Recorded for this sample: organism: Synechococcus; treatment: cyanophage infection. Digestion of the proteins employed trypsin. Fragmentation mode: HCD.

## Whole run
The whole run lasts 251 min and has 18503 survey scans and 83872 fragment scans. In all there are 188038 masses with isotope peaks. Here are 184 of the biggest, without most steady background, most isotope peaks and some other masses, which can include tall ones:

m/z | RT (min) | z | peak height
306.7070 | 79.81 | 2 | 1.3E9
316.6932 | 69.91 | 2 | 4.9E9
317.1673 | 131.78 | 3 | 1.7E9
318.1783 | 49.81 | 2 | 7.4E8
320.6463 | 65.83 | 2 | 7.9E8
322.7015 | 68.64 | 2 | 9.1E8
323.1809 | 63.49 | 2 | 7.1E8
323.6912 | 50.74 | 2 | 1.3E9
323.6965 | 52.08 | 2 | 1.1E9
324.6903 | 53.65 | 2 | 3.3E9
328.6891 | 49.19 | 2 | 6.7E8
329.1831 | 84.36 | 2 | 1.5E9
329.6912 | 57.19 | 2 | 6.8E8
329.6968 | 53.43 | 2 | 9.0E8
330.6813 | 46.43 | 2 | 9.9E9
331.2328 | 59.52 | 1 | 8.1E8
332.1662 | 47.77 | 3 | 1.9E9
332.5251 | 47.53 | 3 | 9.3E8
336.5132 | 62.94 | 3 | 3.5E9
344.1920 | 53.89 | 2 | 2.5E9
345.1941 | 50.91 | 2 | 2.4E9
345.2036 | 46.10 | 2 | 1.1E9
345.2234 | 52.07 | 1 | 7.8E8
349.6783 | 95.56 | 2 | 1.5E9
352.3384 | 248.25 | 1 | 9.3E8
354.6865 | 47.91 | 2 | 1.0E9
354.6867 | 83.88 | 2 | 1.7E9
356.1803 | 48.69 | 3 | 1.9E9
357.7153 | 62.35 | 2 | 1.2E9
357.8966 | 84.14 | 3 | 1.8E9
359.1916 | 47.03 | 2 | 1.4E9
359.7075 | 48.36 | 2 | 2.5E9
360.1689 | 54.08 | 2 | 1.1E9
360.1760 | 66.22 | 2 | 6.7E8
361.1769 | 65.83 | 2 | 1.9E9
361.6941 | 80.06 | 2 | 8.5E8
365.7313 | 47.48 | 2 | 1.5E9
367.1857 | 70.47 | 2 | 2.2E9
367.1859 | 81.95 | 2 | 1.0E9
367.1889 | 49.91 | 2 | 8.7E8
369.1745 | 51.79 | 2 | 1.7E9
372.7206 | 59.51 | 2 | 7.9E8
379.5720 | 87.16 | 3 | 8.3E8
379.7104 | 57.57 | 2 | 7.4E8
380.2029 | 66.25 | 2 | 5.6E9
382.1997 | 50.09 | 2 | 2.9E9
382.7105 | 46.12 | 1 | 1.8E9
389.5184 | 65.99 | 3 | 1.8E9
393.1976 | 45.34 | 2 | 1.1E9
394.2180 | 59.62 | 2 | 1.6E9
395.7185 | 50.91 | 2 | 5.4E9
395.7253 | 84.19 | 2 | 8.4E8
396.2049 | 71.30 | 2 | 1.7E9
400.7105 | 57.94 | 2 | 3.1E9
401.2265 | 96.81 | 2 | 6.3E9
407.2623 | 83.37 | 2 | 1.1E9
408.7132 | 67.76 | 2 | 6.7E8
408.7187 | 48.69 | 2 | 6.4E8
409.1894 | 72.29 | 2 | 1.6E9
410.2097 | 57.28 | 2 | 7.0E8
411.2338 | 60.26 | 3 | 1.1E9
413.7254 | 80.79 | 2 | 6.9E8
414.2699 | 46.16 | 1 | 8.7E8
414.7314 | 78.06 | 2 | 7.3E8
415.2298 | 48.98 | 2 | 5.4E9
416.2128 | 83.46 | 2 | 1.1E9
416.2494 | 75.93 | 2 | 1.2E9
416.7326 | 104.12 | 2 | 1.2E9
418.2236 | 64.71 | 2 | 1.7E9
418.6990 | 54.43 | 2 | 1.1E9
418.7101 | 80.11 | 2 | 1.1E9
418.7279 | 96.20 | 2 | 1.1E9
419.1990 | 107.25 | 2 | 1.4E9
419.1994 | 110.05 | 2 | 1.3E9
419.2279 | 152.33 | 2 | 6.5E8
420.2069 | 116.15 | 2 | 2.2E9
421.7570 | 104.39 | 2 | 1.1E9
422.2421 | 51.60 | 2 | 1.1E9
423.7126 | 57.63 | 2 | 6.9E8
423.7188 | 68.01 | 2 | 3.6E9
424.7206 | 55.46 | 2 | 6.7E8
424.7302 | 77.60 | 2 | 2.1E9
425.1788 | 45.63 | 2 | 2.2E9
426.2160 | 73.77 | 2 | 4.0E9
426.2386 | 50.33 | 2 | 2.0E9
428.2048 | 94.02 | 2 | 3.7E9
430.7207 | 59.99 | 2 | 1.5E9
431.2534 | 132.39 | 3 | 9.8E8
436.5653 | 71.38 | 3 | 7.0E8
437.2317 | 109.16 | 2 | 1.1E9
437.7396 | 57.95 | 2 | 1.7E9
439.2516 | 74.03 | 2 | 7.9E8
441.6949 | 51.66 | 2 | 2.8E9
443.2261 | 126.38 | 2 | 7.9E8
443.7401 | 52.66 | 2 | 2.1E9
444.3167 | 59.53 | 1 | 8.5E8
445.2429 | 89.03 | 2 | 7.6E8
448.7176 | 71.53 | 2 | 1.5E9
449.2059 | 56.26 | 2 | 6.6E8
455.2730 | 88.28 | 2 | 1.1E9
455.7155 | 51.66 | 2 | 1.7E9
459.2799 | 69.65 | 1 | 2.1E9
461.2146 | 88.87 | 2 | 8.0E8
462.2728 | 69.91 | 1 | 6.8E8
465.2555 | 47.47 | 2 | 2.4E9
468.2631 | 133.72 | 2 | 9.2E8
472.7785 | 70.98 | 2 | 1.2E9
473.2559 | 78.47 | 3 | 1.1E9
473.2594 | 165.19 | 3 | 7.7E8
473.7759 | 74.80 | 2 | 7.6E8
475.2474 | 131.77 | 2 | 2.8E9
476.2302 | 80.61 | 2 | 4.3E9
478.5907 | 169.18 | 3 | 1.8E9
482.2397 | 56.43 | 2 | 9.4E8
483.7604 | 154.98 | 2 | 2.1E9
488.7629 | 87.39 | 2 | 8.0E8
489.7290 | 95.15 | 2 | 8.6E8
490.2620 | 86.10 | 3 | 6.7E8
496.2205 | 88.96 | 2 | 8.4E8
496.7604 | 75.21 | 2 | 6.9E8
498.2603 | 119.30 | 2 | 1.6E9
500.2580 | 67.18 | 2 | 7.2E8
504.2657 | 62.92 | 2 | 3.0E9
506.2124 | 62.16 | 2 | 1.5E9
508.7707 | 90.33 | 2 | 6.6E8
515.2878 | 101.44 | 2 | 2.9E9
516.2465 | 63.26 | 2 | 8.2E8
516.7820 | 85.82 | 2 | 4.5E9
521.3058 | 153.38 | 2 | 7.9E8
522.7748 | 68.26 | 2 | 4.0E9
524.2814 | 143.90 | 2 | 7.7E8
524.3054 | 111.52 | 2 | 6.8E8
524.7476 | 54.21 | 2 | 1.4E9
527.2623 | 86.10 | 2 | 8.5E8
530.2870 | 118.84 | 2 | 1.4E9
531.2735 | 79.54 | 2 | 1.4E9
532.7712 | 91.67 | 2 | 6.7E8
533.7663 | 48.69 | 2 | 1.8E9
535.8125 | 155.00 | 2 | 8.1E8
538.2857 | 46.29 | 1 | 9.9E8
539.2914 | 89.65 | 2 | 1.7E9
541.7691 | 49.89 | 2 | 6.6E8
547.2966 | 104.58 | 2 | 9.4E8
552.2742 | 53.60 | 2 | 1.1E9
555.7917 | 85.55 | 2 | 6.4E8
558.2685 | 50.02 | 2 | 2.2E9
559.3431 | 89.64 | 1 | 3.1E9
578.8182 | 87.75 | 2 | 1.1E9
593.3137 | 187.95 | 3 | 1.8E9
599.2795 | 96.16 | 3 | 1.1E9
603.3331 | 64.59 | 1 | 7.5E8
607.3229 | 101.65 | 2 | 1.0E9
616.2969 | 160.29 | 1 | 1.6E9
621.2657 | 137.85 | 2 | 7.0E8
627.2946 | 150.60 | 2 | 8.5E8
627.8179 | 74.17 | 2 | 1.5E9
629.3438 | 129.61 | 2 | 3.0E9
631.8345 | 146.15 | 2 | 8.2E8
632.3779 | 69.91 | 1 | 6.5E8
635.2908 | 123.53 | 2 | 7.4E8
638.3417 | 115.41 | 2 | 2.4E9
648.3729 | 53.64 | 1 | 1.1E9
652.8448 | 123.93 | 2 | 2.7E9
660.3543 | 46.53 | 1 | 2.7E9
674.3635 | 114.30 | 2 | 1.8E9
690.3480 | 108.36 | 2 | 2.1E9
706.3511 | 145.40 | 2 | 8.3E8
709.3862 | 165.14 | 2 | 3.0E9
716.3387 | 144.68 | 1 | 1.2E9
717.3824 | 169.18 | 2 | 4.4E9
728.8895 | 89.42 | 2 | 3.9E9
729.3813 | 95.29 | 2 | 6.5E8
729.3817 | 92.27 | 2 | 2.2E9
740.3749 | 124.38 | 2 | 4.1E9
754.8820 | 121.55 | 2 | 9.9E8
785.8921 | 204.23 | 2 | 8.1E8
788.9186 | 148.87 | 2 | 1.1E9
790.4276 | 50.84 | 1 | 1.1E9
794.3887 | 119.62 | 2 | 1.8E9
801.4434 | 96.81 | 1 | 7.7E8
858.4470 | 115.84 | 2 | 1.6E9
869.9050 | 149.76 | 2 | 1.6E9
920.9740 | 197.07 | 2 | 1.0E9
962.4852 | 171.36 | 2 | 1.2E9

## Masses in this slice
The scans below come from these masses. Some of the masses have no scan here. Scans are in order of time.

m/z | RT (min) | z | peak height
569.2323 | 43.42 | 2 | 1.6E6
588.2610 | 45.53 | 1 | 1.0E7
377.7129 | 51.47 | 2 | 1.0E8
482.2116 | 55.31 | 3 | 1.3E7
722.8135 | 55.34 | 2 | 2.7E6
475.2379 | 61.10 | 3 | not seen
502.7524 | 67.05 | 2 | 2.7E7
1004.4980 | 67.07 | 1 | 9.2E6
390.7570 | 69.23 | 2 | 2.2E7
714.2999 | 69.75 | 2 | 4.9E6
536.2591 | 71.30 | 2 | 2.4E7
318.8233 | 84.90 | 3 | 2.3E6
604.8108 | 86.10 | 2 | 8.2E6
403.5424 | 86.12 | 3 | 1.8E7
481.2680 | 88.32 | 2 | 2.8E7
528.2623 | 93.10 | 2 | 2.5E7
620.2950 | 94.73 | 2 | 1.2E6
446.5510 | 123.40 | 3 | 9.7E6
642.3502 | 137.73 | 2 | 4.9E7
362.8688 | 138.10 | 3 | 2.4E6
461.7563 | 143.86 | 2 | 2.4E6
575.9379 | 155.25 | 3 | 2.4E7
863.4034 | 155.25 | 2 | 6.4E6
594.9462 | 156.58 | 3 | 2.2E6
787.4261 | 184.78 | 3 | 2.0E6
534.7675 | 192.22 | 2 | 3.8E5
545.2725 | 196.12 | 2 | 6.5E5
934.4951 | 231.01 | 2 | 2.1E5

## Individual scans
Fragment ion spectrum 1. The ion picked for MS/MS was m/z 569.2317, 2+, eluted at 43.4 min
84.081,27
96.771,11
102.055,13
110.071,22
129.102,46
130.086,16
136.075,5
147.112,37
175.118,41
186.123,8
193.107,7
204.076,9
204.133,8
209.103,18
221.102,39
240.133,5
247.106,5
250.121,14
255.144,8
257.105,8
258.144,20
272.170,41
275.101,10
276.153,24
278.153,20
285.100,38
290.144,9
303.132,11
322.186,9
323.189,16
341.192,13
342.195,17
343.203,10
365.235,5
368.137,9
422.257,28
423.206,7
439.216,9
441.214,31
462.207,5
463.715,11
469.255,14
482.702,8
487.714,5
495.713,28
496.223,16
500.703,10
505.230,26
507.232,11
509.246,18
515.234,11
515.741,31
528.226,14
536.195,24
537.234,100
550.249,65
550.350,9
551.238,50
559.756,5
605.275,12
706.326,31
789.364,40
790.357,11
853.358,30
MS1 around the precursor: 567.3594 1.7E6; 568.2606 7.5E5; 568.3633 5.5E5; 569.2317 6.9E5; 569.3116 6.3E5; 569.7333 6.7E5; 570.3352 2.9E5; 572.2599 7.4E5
Fragment matches:
175.12 y1+
605.28 y5+
706.33 y6+
853.36 y7+
495.71 y8++
285.10 b2+
789.36 y7-CH4SO+
463.72 y8-CH4SO++
221.10 b2-CH4SO+
368.14 b3-CH4SO+
257.11 a2+
537.23 p-CH4SO++
110.07 immonium H
Possible sequences:
- M[Oxidation]HM[Oxidation]TC[Carbamidomethyl]AQAR (prob. 99%)

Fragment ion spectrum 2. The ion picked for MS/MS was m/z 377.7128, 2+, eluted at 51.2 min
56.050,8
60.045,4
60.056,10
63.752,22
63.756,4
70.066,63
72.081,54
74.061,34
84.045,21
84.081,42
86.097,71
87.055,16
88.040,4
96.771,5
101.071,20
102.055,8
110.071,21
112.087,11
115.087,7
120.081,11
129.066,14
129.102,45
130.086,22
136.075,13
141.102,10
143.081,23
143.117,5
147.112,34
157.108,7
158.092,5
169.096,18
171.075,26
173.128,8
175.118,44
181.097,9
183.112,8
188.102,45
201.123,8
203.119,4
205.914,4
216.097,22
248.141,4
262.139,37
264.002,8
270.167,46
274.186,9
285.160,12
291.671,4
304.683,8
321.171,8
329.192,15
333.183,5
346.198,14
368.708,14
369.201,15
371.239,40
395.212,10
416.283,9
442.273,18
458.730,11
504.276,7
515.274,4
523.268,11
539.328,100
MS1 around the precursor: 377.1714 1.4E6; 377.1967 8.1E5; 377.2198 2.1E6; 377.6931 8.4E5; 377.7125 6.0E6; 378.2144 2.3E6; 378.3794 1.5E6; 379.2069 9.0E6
Fragment matches:
175.12 y1+
274.19 y2+
371.24 y3+
442.27 y4+
539.33 y5+
270.17 y5++
216.10 b2+
157.11 y1-H2O+
158.09 y1-NH3+
87.06 a1+
188.10 a2+
368.71 p-H2O++
369.20 p-NH3++
141.10 internal PA-CO
169.10 internal PA
70.07 immonium P
72.08 immonium V
74.06 immonium T
112.09 immonium R-NH3
Possible sequences:
- NTPAPVR (prob. 98%)

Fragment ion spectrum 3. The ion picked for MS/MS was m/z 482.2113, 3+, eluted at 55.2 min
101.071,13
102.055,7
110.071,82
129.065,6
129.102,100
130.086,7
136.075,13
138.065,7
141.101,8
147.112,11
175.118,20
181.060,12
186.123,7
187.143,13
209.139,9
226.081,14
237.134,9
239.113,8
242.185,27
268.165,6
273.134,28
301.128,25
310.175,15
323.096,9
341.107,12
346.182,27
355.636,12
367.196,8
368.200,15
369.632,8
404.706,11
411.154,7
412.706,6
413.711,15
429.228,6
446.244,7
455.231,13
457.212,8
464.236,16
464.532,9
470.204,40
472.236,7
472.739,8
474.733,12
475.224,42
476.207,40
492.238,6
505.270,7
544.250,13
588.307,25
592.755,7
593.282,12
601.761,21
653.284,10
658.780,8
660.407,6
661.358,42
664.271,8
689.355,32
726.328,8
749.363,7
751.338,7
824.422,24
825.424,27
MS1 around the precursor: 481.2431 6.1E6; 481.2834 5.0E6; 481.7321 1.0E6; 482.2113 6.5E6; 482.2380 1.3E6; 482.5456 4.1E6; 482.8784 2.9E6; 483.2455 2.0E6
Fragment matches:
175.12 y1+
346.18 y3+
475.22 y4+
588.31 y5+
689.36 y6+
413.71 y7++
464.24 y8++
544.25 y9++
601.76 y10++
658.78 y11++
457.21 y4-H2O+
404.71 y7-H2O++
455.23 y8-H2O++
592.76 y10-H2O++
226.08 b2-NH3+
341.11 b3-NH3+
369.63 b6-H2O++
101.07 a1+
476.21 p-H2O+++
239.11 internal TH
102.06 immonium E
110.07 immonium H
Possible sequences:
- QNDC[Carbamidomethyl]THTIEGNR (prob. 99%)

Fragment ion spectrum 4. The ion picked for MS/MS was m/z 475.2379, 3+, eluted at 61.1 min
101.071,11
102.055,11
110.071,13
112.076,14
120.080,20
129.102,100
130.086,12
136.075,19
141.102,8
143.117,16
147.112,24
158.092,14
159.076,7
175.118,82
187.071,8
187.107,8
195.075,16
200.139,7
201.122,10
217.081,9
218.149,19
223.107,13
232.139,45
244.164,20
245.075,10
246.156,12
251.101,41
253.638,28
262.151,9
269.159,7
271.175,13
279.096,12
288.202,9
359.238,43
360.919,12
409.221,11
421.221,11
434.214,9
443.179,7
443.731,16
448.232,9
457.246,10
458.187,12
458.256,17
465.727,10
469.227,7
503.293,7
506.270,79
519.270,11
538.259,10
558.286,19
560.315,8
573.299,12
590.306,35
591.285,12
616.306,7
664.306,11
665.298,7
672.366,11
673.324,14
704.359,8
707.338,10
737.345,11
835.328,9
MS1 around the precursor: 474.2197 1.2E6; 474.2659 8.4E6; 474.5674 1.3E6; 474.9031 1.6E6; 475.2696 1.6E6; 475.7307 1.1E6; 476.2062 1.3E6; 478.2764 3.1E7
Fragment matches:
175.12 y1+
246.16 y2+
409.22 y3+
506.27 y4+
253.64 y4++
158.09 y1-NH3+
110.07 immonium H
120.08 immonium F
136.08 immonium Y
Possible sequences:
- NSNHSTFKPYAR via the M+2 peak (prob. 45%)
- something unlisted (prob. 55%)

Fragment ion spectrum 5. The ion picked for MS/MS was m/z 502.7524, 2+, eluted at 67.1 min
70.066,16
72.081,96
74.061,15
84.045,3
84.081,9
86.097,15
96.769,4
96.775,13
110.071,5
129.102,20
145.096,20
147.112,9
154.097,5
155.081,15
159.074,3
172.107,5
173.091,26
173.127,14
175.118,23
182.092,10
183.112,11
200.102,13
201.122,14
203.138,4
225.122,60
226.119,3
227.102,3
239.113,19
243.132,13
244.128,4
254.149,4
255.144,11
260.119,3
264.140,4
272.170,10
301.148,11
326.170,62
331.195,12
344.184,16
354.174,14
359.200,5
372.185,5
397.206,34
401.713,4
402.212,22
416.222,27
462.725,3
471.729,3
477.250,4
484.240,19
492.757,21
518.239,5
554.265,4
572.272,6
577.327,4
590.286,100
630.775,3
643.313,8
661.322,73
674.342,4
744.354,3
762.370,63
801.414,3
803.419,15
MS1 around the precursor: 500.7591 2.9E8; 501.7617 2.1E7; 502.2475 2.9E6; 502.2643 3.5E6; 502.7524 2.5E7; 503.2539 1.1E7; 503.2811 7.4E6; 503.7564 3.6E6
Fragment matches:
175.12 y1+
272.17 y2+
359.20 y3+
416.22 y4+
590.29 y6+
661.32 y7+
762.37 y8+
243.13 b2+
255.14 y2-NH3+
572.27 y6-H2O+
643.31 y7-H2O+
744.35 y8-H2O+
225.12 b2-H2O+
326.17 b3-H2O+
397.21 b4-H2O+
484.24 b5-H2O+
145.10 internal TA-CO
155.08 internal TA-H2O
159.07 internal AS
173.09 internal TA
173.13 internal VT-CO
183.11 internal VT-H2O
201.12 internal VT
70.07 immonium P
72.08 immonium V
74.06 immonium T
Possible sequences:
- [Acetyl]-TVTASSGSPR (prob. 99%)

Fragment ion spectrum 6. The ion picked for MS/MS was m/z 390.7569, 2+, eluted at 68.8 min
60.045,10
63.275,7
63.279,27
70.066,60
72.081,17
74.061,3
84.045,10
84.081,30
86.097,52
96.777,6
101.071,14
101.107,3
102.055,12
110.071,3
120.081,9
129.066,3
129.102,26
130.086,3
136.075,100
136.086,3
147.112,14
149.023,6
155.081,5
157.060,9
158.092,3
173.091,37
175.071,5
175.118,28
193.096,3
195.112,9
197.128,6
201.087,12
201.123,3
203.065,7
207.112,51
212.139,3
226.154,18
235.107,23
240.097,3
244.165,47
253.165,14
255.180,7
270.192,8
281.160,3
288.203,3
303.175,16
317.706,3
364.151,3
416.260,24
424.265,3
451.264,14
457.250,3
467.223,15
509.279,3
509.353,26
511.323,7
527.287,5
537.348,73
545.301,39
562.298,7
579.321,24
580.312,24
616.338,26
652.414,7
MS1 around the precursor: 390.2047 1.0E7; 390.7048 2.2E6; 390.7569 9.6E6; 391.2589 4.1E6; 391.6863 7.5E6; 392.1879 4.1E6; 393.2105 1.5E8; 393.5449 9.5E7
Fragment matches:
147.11 y1+
244.17 y2+
511.32 y5+
270.19 b2+
424.27 b4+
537.35 b5+
317.71 b6++
129.10 y1-H2O+
130.09 y1-NH3+
226.15 y2-H2O+
253.17 b2-NH3+
509.35 a5+
70.07 immonium P
84.08 immonium K-NH3
86.10 immonium L/I
101.11 immonium K
Possible sequences:
- LRPGLPK (prob. 90%)

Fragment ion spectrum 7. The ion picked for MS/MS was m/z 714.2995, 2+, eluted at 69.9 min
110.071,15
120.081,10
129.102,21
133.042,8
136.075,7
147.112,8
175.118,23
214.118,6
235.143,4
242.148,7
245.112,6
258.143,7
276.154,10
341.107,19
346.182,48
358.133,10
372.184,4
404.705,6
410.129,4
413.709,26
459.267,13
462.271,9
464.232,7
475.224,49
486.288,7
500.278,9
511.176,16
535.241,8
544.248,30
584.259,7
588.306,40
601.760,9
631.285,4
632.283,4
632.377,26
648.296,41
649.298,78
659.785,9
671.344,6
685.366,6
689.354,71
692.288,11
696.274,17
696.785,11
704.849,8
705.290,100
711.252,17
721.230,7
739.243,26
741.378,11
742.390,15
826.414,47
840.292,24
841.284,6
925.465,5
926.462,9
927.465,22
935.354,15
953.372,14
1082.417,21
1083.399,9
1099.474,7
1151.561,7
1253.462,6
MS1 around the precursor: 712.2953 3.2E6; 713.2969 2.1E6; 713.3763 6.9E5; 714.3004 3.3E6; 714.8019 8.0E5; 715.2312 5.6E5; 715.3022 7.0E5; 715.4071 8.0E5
Relative to scan 3, the neutral mass is about 17.03 Da lighter. Recurring here: that scan's y3+, y4+, y5+, y6+, y7++, y8++, y9++ and y10++.
Fragment matches:
175.12 y1+
346.18 y3+
475.22 y4+
588.31 y5+
689.35 y6+
826.41 y7+
413.71 y7++
927.47 y8+
464.23 y8++
544.25 y9++
601.76 y10++
341.11 b3+
739.24 b6+
840.29 b7+
953.37 b8+
1082.42 b9+
671.34 y6-H2O+
404.71 y7-H2O++
535.24 y9-H2O++
721.23 b6-H2O+
935.35 b8-H2O+
711.25 a6+
705.29 p-H2O++
110.07 immonium H
133.04 immonium C(cam)
Possible sequences:
- [Gln->pyro-Glu]-QNDC[Carbamidomethyl]THTIEGNR (prob. 99%)

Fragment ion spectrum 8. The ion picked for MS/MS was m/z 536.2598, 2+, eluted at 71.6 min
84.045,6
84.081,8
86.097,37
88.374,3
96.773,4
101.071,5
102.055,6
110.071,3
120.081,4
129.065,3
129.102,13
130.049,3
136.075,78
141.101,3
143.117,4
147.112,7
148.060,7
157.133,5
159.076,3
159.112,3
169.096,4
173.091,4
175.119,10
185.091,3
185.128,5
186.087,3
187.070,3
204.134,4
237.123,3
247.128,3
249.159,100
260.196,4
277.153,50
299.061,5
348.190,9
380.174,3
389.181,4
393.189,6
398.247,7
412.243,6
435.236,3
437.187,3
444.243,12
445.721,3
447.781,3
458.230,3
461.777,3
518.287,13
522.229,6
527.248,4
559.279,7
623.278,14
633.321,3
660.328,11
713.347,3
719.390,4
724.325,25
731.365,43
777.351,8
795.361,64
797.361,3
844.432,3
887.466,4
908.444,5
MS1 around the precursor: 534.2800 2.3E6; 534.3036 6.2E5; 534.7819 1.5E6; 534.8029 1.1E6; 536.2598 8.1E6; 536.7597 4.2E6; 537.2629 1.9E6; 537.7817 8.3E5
Fragment matches:
175.12 y1+
393.19 y3+
522.23 y4+
623.28 y5+
724.33 y6+
795.36 y7+
908.44 y8+
277.15 b2+
348.19 b3+
458.23 y4-CH4SO+
559.28 y5-CH4SO+
660.33 y6-CH4SO+
731.37 y7-CH4SO+
777.35 y7-H2O+
389.18 y7-H2O++
445.72 y8-H2O++
249.16 a2+
527.25 p-H2O++
157.13 internal LA-CO
173.09 internal AT
185.13 internal LA
84.05 immonium E-H2O
86.10 immonium L/I
102.06 immonium E
136.08 immonium Y
Possible sequences:
- YLATTEAM[Oxidation]R (prob. 99%)

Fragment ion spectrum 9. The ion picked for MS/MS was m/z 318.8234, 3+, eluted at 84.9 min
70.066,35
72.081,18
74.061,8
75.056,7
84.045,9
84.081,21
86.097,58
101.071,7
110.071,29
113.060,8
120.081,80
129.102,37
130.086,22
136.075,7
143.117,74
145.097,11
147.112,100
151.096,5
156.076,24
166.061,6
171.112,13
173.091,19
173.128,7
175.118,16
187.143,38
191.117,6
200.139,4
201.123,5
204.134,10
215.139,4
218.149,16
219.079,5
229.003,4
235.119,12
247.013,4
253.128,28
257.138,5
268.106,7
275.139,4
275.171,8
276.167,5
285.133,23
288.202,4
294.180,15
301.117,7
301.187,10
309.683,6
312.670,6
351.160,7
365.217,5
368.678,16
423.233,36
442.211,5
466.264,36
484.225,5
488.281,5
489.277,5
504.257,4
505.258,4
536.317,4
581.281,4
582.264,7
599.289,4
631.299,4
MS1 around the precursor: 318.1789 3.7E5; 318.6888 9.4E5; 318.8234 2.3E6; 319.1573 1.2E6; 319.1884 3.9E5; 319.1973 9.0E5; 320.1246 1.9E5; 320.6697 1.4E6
Fragment matches:
156.08 y1+
253.13 y2+
599.29 y5+
368.68 y6++
442.21 y7++
484.23 b4+
235.12 y2-H2O+
582.26 y5-NH3+
191.12 a2+
70.07 immonium P
84.05 immonium Q-NH3
101.07 immonium Q
110.07 immonium H
120.08 immonium F
Possible sequences:
- AFHQAFPH (prob. 95%)

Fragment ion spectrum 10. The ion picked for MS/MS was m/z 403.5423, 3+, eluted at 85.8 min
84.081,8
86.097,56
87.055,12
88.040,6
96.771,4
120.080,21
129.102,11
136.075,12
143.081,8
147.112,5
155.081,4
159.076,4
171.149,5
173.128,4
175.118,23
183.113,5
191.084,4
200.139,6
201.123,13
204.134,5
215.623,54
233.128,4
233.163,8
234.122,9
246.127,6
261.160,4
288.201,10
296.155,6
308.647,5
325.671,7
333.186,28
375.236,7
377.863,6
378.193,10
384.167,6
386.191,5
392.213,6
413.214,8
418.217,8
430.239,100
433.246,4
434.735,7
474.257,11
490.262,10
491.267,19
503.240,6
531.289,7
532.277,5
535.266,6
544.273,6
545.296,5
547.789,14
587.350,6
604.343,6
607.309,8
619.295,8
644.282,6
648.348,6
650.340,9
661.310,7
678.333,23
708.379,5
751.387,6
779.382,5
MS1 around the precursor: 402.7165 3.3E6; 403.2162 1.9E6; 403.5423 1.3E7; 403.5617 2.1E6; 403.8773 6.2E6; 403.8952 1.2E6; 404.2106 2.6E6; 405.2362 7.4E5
Fragment matches:
175.12 y1+
333.19 y3+
430.24 y4+
215.62 y4++
531.29 y5+
474.26 y8++
547.79 y9++
418.22 b3+
678.33 b5+
779.38 b6+
413.21 y4-NH3+
661.31 b5-NH3+
87.06 a1+
234.12 a2+
650.34 a5+
751.39 a6+
155.08 internal PG
159.08 internal GT
120.08 immonium F
136.08 immonium Y
Possible sequences:
- NFRPYTPGTR (prob. 99%)

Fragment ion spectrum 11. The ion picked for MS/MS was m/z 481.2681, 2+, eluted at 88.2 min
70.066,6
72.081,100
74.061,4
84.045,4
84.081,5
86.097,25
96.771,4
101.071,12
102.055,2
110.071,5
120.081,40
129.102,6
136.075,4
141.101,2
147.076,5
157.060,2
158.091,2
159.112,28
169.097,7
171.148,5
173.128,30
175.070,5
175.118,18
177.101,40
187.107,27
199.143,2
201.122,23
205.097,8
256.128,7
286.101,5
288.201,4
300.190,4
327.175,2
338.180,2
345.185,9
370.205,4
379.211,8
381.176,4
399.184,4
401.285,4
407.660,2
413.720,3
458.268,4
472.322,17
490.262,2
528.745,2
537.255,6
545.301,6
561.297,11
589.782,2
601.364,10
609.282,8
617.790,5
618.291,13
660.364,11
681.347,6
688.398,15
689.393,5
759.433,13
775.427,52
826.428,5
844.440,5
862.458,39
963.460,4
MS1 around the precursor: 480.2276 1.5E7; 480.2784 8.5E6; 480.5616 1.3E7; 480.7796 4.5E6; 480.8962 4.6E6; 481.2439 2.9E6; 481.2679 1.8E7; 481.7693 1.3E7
Fragment matches:
175.12 y1+
288.20 y2+
401.29 y3+
472.32 y4+
601.36 y5+
688.40 y6+
775.43 y7+
862.46 y8+
187.11 b2+
158.09 y1-NH3+
379.21 y7-H2O++
844.44 y8-H2O+
169.10 b2-H2O+
256.13 b3-H2O+
159.11 a2+
147.08 internal SS-CO
157.06 internal SS-H2O
175.07 internal SS
72.08 immonium V
84.05 immonium E-H2O
86.10 immonium L/I
102.06 immonium E
Possible sequences:
- VSSSEALIR (prob. 99%)
Another precursor seems to contribute: TVVVAVESR (2+), giving b2+ 201.12, b3+ 300.19, y4+ 490.26, y5+ 561.30, y6+ 660.36, y7+ 759.43

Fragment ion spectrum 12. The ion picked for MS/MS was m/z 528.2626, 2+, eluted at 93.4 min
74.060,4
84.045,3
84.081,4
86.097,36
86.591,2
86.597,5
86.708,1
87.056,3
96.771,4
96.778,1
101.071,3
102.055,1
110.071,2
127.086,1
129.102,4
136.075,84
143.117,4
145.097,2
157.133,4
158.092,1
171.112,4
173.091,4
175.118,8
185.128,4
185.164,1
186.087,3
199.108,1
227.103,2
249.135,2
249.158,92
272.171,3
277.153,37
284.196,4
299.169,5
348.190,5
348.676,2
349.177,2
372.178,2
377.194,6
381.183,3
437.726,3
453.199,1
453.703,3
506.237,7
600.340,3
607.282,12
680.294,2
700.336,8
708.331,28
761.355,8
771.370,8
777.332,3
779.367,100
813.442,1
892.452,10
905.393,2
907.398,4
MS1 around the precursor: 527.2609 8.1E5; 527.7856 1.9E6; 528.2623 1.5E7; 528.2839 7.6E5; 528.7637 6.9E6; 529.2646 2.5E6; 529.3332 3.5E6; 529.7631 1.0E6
Relative to scan 8, the neutral mass is about 15.99 Da lighter. The peaks in common include that scan's b2+, b3+ and y1+. Shifted by that mass: scan 8's y3+ to 377.19, y4+ to 506.24, y5+ to 607.28, y6+ to 708.33, y7+ to 779.37.
Fragment matches:
175.12 y1+
377.19 y3+
506.24 y4+
607.28 y5+
708.33 y6+
779.37 y7+
892.45 y8+
277.15 b2+
348.19 b3+
158.09 y1-NH3+
761.36 y7-H2O+
381.18 y7-H2O++
437.73 y8-H2O++
249.16 a2+
145.10 internal AT-CO
157.13 internal LA-CO
173.09 internal AT
185.13 internal LA
74.06 immonium T
84.05 immonium E-H2O
86.10 immonium L/I
102.06 immonium E
136.08 immonium Y
Possible sequences:
- YLATTEAMR (prob. 99%)

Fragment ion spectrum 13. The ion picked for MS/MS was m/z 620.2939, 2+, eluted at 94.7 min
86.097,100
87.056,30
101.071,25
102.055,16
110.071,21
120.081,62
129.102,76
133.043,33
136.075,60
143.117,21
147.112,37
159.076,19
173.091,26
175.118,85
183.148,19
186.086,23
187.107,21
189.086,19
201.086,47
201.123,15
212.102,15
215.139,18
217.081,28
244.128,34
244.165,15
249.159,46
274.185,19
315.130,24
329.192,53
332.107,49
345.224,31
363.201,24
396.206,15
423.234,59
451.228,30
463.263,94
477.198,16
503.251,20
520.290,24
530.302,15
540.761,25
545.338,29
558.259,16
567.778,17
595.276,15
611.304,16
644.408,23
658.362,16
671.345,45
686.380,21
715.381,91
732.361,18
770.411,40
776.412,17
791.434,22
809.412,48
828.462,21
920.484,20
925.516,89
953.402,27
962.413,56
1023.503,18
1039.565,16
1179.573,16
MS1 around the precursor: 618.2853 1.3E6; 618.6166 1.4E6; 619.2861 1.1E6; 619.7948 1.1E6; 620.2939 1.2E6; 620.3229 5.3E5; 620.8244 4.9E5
Fragment matches:
175.12 y1+
274.19 y2+
345.22 y3+
545.34 y5+
644.41 y6+
791.43 y7+
920.48 y8+
540.76 y9++
159.08 b2+
102.06 immonium E
133.04 immonium C(cam)
Possible sequences:
- SAC[Carbamidomethyl]EM[Oxidation]VTVAVR via the M+1 peak (prob. 90%)

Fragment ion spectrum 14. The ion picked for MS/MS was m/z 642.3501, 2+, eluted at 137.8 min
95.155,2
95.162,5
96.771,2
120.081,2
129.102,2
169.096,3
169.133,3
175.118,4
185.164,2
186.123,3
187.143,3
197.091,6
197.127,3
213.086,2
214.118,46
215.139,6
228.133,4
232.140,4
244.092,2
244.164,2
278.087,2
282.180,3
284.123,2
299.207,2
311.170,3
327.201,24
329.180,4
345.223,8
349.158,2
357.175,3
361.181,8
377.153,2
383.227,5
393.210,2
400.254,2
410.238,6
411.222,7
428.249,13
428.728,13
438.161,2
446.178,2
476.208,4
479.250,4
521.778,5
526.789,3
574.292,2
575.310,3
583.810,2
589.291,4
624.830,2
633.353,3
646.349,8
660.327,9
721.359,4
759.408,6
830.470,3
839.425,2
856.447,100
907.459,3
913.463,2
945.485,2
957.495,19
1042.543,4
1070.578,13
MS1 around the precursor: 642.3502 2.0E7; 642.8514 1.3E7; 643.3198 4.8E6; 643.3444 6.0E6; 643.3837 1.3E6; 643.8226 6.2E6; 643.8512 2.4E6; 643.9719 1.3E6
Fragment matches:
175.12 y1+
232.14 y2+
361.18 y3+
476.21 y4+
589.29 y5+
660.33 y6+
856.45 y8+
428.73 y8++
957.50 y9+
479.25 y9++
1070.58 y10+
214.12 b2+
327.20 b3+
428.25 b4+
839.43 y8-NH3+
526.79 y10-H2O++
583.81 y11-H2O++
197.09 b2-NH3+
410.24 b4-H2O+
411.22 b4-NH3+
186.12 a2+
299.21 a3+
400.25 a4+
169.13 internal PV-CO
187.14 internal LT-CO
197.13 internal PV
215.14 internal LT
228.13 internal NL
311.17 internal NLT-H2O
329.18 internal NLT
Possible sequences:
- VNLTPVAIDEGR (prob. 99%)

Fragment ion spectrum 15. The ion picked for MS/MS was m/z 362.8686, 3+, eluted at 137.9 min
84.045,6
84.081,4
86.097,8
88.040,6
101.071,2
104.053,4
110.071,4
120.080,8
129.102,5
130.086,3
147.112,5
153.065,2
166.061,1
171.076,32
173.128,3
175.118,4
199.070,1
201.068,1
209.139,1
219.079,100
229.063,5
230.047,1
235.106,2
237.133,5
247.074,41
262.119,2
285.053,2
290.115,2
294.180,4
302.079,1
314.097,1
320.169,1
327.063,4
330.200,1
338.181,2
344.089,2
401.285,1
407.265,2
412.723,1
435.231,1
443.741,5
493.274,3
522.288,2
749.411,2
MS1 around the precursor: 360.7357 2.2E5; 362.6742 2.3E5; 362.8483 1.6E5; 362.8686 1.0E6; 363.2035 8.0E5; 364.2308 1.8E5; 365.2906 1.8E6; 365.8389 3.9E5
Fragment matches:
147.11 y1+
294.18 y2+
407.27 y3+
522.29 y4+
749.41 y6+
443.74 y7++
493.27 y8++
338.18 b3+
129.10 y1-H2O+
130.09 y1-NH3+
435.23 y7-NH3++
320.17 b3-H2O+
173.13 a2+
84.05 immonium Q-NH3
84.08 immonium K-NH3
86.10 immonium L/I
88.04 immonium D
101.07 immonium Q
110.07 immonium H
120.08 immonium F
Possible sequences:
- TVHVQDLFK (prob. 99%)

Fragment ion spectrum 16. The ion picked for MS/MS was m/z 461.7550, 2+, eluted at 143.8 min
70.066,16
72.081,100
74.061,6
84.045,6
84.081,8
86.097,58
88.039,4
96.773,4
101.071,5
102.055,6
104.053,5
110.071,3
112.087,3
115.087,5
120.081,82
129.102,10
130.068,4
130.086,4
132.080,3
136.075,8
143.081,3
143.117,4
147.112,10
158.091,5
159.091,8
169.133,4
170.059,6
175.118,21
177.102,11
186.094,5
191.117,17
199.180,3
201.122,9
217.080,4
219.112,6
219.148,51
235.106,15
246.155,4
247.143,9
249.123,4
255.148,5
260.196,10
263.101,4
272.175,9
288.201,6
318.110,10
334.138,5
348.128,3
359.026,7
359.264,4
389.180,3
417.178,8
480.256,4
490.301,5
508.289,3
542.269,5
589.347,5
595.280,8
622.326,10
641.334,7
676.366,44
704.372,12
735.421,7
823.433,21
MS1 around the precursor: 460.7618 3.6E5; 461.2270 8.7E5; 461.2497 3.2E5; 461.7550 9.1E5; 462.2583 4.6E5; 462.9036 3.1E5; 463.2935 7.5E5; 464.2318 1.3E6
Fragment matches:
147.11 y1+
260.20 y2+
359.26 y3+
490.30 y4+
676.37 y6+
823.43 y7+
247.14 b2+
129.10 y1-H2O+
130.09 y1-NH3+
219.15 a2+
318.11 internal GEM
334.14 internal FGE
417.18 internal GEMV
72.08 immonium V
84.05 immonium E-H2O
84.08 immonium K-NH3
86.10 immonium L/I
102.06 immonium E
104.05 immonium M
120.08 immonium F
Possible sequences:
- VFGEMVLK (prob. 99%)

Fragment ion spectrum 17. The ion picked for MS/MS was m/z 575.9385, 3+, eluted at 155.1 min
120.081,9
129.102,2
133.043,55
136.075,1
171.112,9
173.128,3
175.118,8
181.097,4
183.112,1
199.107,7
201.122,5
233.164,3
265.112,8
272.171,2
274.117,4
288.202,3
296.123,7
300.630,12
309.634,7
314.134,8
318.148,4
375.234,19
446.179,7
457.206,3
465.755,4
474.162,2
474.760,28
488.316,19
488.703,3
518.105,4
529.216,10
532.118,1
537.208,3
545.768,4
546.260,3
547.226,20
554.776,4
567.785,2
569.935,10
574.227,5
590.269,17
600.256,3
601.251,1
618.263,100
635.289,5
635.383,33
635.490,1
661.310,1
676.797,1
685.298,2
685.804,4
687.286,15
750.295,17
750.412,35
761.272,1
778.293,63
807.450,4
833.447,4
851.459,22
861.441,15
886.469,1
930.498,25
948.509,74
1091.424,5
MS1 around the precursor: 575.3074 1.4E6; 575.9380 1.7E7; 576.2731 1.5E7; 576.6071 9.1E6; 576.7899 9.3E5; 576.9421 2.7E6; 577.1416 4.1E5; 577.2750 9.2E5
Fragment matches:
175.12 y1+
288.20 y2+
375.23 y3+
488.32 y4+
635.38 y5+
750.41 y6+
851.46 y7+
948.51 y8+
474.76 y8++
554.78 y9++
446.18 b3+
547.23 b4+
274.12 b4++
618.26 b5+
309.63 b5++
778.29 b6+
488.70 b8++
1091.42 b9+
833.45 y7-H2O+
930.50 y8-H2O+
465.76 y8-H2O++
545.77 y9-H2O++
546.26 y9-NH3++
529.22 b4-H2O+
265.11 b4-H2O++
600.26 b5-H2O+
300.63 b5-H2O++
761.27 b6-NH3+
537.21 b9-H2O++
590.27 a5+
750.30 a6+
569.94 p-H2O+++
171.11 internal PT-CO
173.13 internal LS-CO
181.10 internal PT-H2O
183.11 internal LS-H2O
199.11 internal PT
201.12 internal LS
296.12 internal PTD-H2O
314.13 internal PTD
474.16 internal C[Carbamidomethyl]PTD
120.08 immonium F
133.04 immonium C(cam)
Possible sequences:
- RC[Carbamidomethyl]ETAC[Carbamidomethyl]PTDFLSIR (prob. 99%)

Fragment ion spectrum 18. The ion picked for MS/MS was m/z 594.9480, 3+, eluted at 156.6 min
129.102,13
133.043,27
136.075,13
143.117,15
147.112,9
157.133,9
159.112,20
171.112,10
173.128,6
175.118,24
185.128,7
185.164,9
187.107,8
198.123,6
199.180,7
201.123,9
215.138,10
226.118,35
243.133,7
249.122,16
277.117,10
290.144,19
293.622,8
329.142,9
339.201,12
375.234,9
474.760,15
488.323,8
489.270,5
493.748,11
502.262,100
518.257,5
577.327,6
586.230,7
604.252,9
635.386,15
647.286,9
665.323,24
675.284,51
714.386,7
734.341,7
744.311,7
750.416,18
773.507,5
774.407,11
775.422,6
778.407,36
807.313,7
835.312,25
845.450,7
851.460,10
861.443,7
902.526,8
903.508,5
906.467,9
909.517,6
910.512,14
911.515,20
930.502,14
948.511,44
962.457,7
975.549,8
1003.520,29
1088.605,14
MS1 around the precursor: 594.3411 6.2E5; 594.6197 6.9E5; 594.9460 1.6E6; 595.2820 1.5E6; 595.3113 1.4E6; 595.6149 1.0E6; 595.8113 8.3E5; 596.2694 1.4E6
Against scan 17, the neutral mass is about 57.03 Da heavier. Recurring here: scan 17's y1+, y3+, y4+, y5+, y6+, y7+, y8+ and y8++. Moved by the same mass: scan 17's b4+ to 604.25, b5+ to 675.28, b6+ to 835.31.
Fragment matches:
175.12 y1+
375.23 y3+
488.32 y4+
635.39 y5+
750.42 y6+
851.46 y7+
948.51 y8+
474.76 y8++
604.25 b4+
675.28 b5+
835.31 b6+
930.50 y8-H2O+
293.62 b4-H2O++
329.14 b5-H2O++
133.04 immonium C(cam)
Possible sequences:
- [Carbamidomethyl]-RC[Carbamidomethyl]ETAC[Carbamidomethyl]PTDFLSIR (prob. 65%)
- RC[Carbamidomethyl]E[Carbamidomethyl]TAC[Carbamidomethyl]PTDFLSIR (prob. 10%)
- something unlisted (prob. 25%)

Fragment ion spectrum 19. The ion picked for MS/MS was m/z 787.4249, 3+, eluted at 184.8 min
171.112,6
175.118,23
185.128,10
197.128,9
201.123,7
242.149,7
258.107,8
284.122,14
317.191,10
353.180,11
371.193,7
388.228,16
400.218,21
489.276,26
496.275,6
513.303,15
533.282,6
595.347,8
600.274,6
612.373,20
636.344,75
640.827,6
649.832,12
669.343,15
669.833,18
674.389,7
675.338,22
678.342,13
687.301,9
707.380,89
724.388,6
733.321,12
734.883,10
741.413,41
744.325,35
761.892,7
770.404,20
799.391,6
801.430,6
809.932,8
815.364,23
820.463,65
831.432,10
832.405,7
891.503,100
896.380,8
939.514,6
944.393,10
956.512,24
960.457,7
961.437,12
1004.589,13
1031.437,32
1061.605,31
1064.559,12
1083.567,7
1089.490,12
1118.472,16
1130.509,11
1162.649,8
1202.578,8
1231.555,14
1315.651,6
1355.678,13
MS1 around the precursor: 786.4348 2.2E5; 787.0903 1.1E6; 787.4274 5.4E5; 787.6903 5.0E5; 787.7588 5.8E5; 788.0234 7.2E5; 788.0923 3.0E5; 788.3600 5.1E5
Fragment matches:
175.12 y1+
317.19 y3+
388.23 y4+
489.28 y5+
636.34 y6+
707.38 y7+
820.46 y8+
891.50 y9+
1004.59 y10+
1061.61 y11+
1162.65 y12+
809.93 y17++
284.12 b2-H2O+
496.28 b4-H2O+
595.35 b5-H2O+
724.39 b6-H2O+
669.83 b13-H2O++
761.89 b15-H2O++
171.11 internal GI
185.13 internal IA
242.15 internal GIA
Possible sequences:
- DK[Carboxymethyl]VIVEPTSGNTGIALAFTAAAR (prob. 40%)
- something unlisted (prob. 60%)

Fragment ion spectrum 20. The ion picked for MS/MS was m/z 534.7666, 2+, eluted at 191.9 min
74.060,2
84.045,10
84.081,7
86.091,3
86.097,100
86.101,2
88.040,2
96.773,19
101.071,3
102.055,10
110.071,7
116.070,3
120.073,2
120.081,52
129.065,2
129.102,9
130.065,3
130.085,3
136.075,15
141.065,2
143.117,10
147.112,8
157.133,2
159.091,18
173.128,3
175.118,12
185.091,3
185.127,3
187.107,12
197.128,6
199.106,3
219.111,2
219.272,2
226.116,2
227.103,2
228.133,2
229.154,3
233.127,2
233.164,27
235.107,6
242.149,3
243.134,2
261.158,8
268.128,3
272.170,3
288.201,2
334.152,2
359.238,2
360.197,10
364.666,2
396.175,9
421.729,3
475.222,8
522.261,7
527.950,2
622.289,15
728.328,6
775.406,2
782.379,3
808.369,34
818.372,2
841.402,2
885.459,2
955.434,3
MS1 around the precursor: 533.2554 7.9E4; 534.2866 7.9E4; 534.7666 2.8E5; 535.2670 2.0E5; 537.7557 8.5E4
Fragment matches:
175.12 y1+
360.20 y3+
475.22 y4+
622.29 y5+
808.37 y6+
955.43 y7+
261.16 b2+
396.18 y6-NH3++
233.16 a2+
334.15 internal FW
84.05 immonium Q-NH3
86.10 immonium L/I
88.04 immonium D
101.07 immonium Q
120.08 immonium F
159.09 immonium W
Possible sequences:
- LFWFDQGR (prob. 99%)

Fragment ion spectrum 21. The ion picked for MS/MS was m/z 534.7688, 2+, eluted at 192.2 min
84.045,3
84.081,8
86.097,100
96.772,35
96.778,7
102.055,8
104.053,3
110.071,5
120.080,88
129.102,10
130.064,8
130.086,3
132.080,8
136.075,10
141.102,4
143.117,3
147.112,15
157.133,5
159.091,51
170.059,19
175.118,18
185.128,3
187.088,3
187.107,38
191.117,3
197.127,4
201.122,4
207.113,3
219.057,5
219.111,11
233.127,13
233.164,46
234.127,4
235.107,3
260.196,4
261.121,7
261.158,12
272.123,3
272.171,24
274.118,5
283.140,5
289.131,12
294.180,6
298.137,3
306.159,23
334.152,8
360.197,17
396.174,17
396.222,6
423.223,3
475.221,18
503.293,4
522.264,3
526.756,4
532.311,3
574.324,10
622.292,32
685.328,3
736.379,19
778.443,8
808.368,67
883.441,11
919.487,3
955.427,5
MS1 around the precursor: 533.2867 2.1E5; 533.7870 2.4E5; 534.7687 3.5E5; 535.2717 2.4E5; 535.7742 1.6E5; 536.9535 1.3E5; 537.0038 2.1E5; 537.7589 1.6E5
Same precursor as scan 20 and at about the same time. Shared peaks include scan 20's b2+, y1+, y3+, y4+, y5+, y6+ and y7+.
Fragment matches:
175.12 y1+
360.20 y3+
475.22 y4+
622.29 y5+
808.37 y6+
955.43 y7+
261.16 b2+
396.17 y6-NH3++
233.16 a2+
306.16 internal FW-CO
334.15 internal FW
84.05 immonium Q-NH3
86.10 immonium L/I
120.08 immonium F
159.09 immonium W
Possible sequences:
- LFWFDQGR (prob. 90%)

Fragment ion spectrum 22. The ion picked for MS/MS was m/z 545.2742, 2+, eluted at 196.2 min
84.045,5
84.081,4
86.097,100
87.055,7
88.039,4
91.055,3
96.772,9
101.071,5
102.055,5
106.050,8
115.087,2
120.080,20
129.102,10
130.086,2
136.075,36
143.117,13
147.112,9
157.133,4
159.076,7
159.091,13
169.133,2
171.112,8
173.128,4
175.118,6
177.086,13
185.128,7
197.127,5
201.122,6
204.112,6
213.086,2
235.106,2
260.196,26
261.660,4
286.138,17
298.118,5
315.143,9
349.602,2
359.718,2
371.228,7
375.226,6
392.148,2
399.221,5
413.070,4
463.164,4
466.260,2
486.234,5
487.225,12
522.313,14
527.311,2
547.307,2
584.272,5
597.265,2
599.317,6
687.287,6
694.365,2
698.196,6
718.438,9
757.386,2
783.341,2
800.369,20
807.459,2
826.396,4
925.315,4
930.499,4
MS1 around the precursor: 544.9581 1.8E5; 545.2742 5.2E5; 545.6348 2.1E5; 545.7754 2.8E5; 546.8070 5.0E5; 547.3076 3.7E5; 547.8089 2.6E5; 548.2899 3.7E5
Fragment matches:
106.05 y1+
177.09 y2+
547.31 y6+
315.14 b2+
687.29 b6+
800.37 b7+
88.04 y1-H2O+
159.08 y2-H2O+
757.39 y8-H2O+
298.12 b2-NH3+
783.34 b7-NH3+
371.23 internal SGLL
486.23 internal PMSGL
599.32 internal PMSGLL
84.05 immonium Q-NH3
86.10 immonium L/I
101.07 immonium Q
159.09 immonium W
Possible sequences:
- WQPMSGLLAS (prob. 90%)

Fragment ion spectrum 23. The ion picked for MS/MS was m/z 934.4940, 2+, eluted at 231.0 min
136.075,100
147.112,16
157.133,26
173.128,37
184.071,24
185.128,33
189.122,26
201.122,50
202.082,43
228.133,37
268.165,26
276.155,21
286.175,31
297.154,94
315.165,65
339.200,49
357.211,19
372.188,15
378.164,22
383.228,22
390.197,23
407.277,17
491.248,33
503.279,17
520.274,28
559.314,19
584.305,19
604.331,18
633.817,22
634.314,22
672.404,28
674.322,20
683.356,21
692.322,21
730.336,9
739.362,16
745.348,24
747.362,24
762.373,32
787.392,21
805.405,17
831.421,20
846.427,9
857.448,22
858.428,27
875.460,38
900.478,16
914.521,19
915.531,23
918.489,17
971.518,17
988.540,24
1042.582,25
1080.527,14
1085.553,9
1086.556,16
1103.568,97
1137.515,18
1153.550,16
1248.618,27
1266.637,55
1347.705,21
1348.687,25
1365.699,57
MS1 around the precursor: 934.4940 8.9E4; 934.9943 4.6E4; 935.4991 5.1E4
Fragment matches:
189.12 y2+
276.16 y3+
390.20 y4+
503.28 y5+
185.13 b2+
286.18 b3+
357.21 b4+
520.27 b5+
634.31 b6+
762.37 b7+
875.46 b8+
988.54 b9+
1103.57 b10+
1266.64 b11+
1365.70 b12+
372.19 y4-H2O+
268.17 b3-H2O+
339.20 b4-H2O+
745.35 b7-NH3+
857.45 b8-H2O+
858.43 b8-NH3+
971.52 b9-NH3+
1085.55 b10-H2O+
1248.62 b11-H2O+
157.13 a2+
173.13 internal SL-CO
184.07 internal NS-H2O
201.12 internal SL
202.08 internal NS
228.13 internal IN
297.15 internal INS-H2O
315.17 internal INS
378.16 internal DYV
491.25 internal LDYV
136.08 immonium Y
Possible sequences:
- ALTAYNQLLDYVINSLG (prob. 99%)

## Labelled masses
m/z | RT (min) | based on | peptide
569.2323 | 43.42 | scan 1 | M[Oxidation]HM[Oxidation]TC[Carbamidomethyl]AQAR
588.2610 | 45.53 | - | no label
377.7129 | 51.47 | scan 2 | NTPAPVR
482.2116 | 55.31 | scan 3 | QNDC[Carbamidomethyl]THTIEGNR
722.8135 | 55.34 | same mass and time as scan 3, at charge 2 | QNDC[Carbamidomethyl]THTIEGNR
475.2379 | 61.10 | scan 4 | NSNHSTFKPYAR via the M+2 peak (only a guess)
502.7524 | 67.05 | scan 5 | [Acetyl]-TVTASSGSPR
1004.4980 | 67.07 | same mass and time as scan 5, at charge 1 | [Acetyl]-TVTASSGSPR
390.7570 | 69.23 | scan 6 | LRPGLPK
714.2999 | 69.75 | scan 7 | [Gln->pyro-Glu]-QNDC[Carbamidomethyl]THTIEGNR
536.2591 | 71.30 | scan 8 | YLATTEAM[Oxidation]R
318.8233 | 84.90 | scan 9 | AFHQAFPH
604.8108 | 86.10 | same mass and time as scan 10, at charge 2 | NFRPYTPGTR
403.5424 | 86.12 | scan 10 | NFRPYTPGTR
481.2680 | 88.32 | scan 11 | VSSSEALIR
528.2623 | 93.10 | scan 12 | YLATTEAMR
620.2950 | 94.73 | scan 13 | SAC[Carbamidomethyl]EM[Oxidation]VTVAVR via the M+1 peak
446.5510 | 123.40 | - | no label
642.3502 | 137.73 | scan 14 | VNLTPVAIDEGR
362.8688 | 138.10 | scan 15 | TVHVQDLFK
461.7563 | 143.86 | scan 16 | VFGEMVLK
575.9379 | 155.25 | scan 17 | RC[Carbamidomethyl]ETAC[Carbamidomethyl]PTDFLSIR
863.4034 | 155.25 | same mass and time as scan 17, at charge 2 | RC[Carbamidomethyl]ETAC[Carbamidomethyl]PTDFLSIR
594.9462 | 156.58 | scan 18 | [Carbamidomethyl]-RC[Carbamidomethyl]ETAC[Carbamidomethyl]PTDFLSIR (uncertain)
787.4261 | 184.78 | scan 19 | DK[Carboxymethyl]VIVEPTSGNTGIALAFTAAAR (only a guess)
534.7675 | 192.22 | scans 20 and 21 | LFWFDQGR
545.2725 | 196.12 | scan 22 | WQPMSGLLAS
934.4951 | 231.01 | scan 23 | ALTAYNQLLDYVINSLG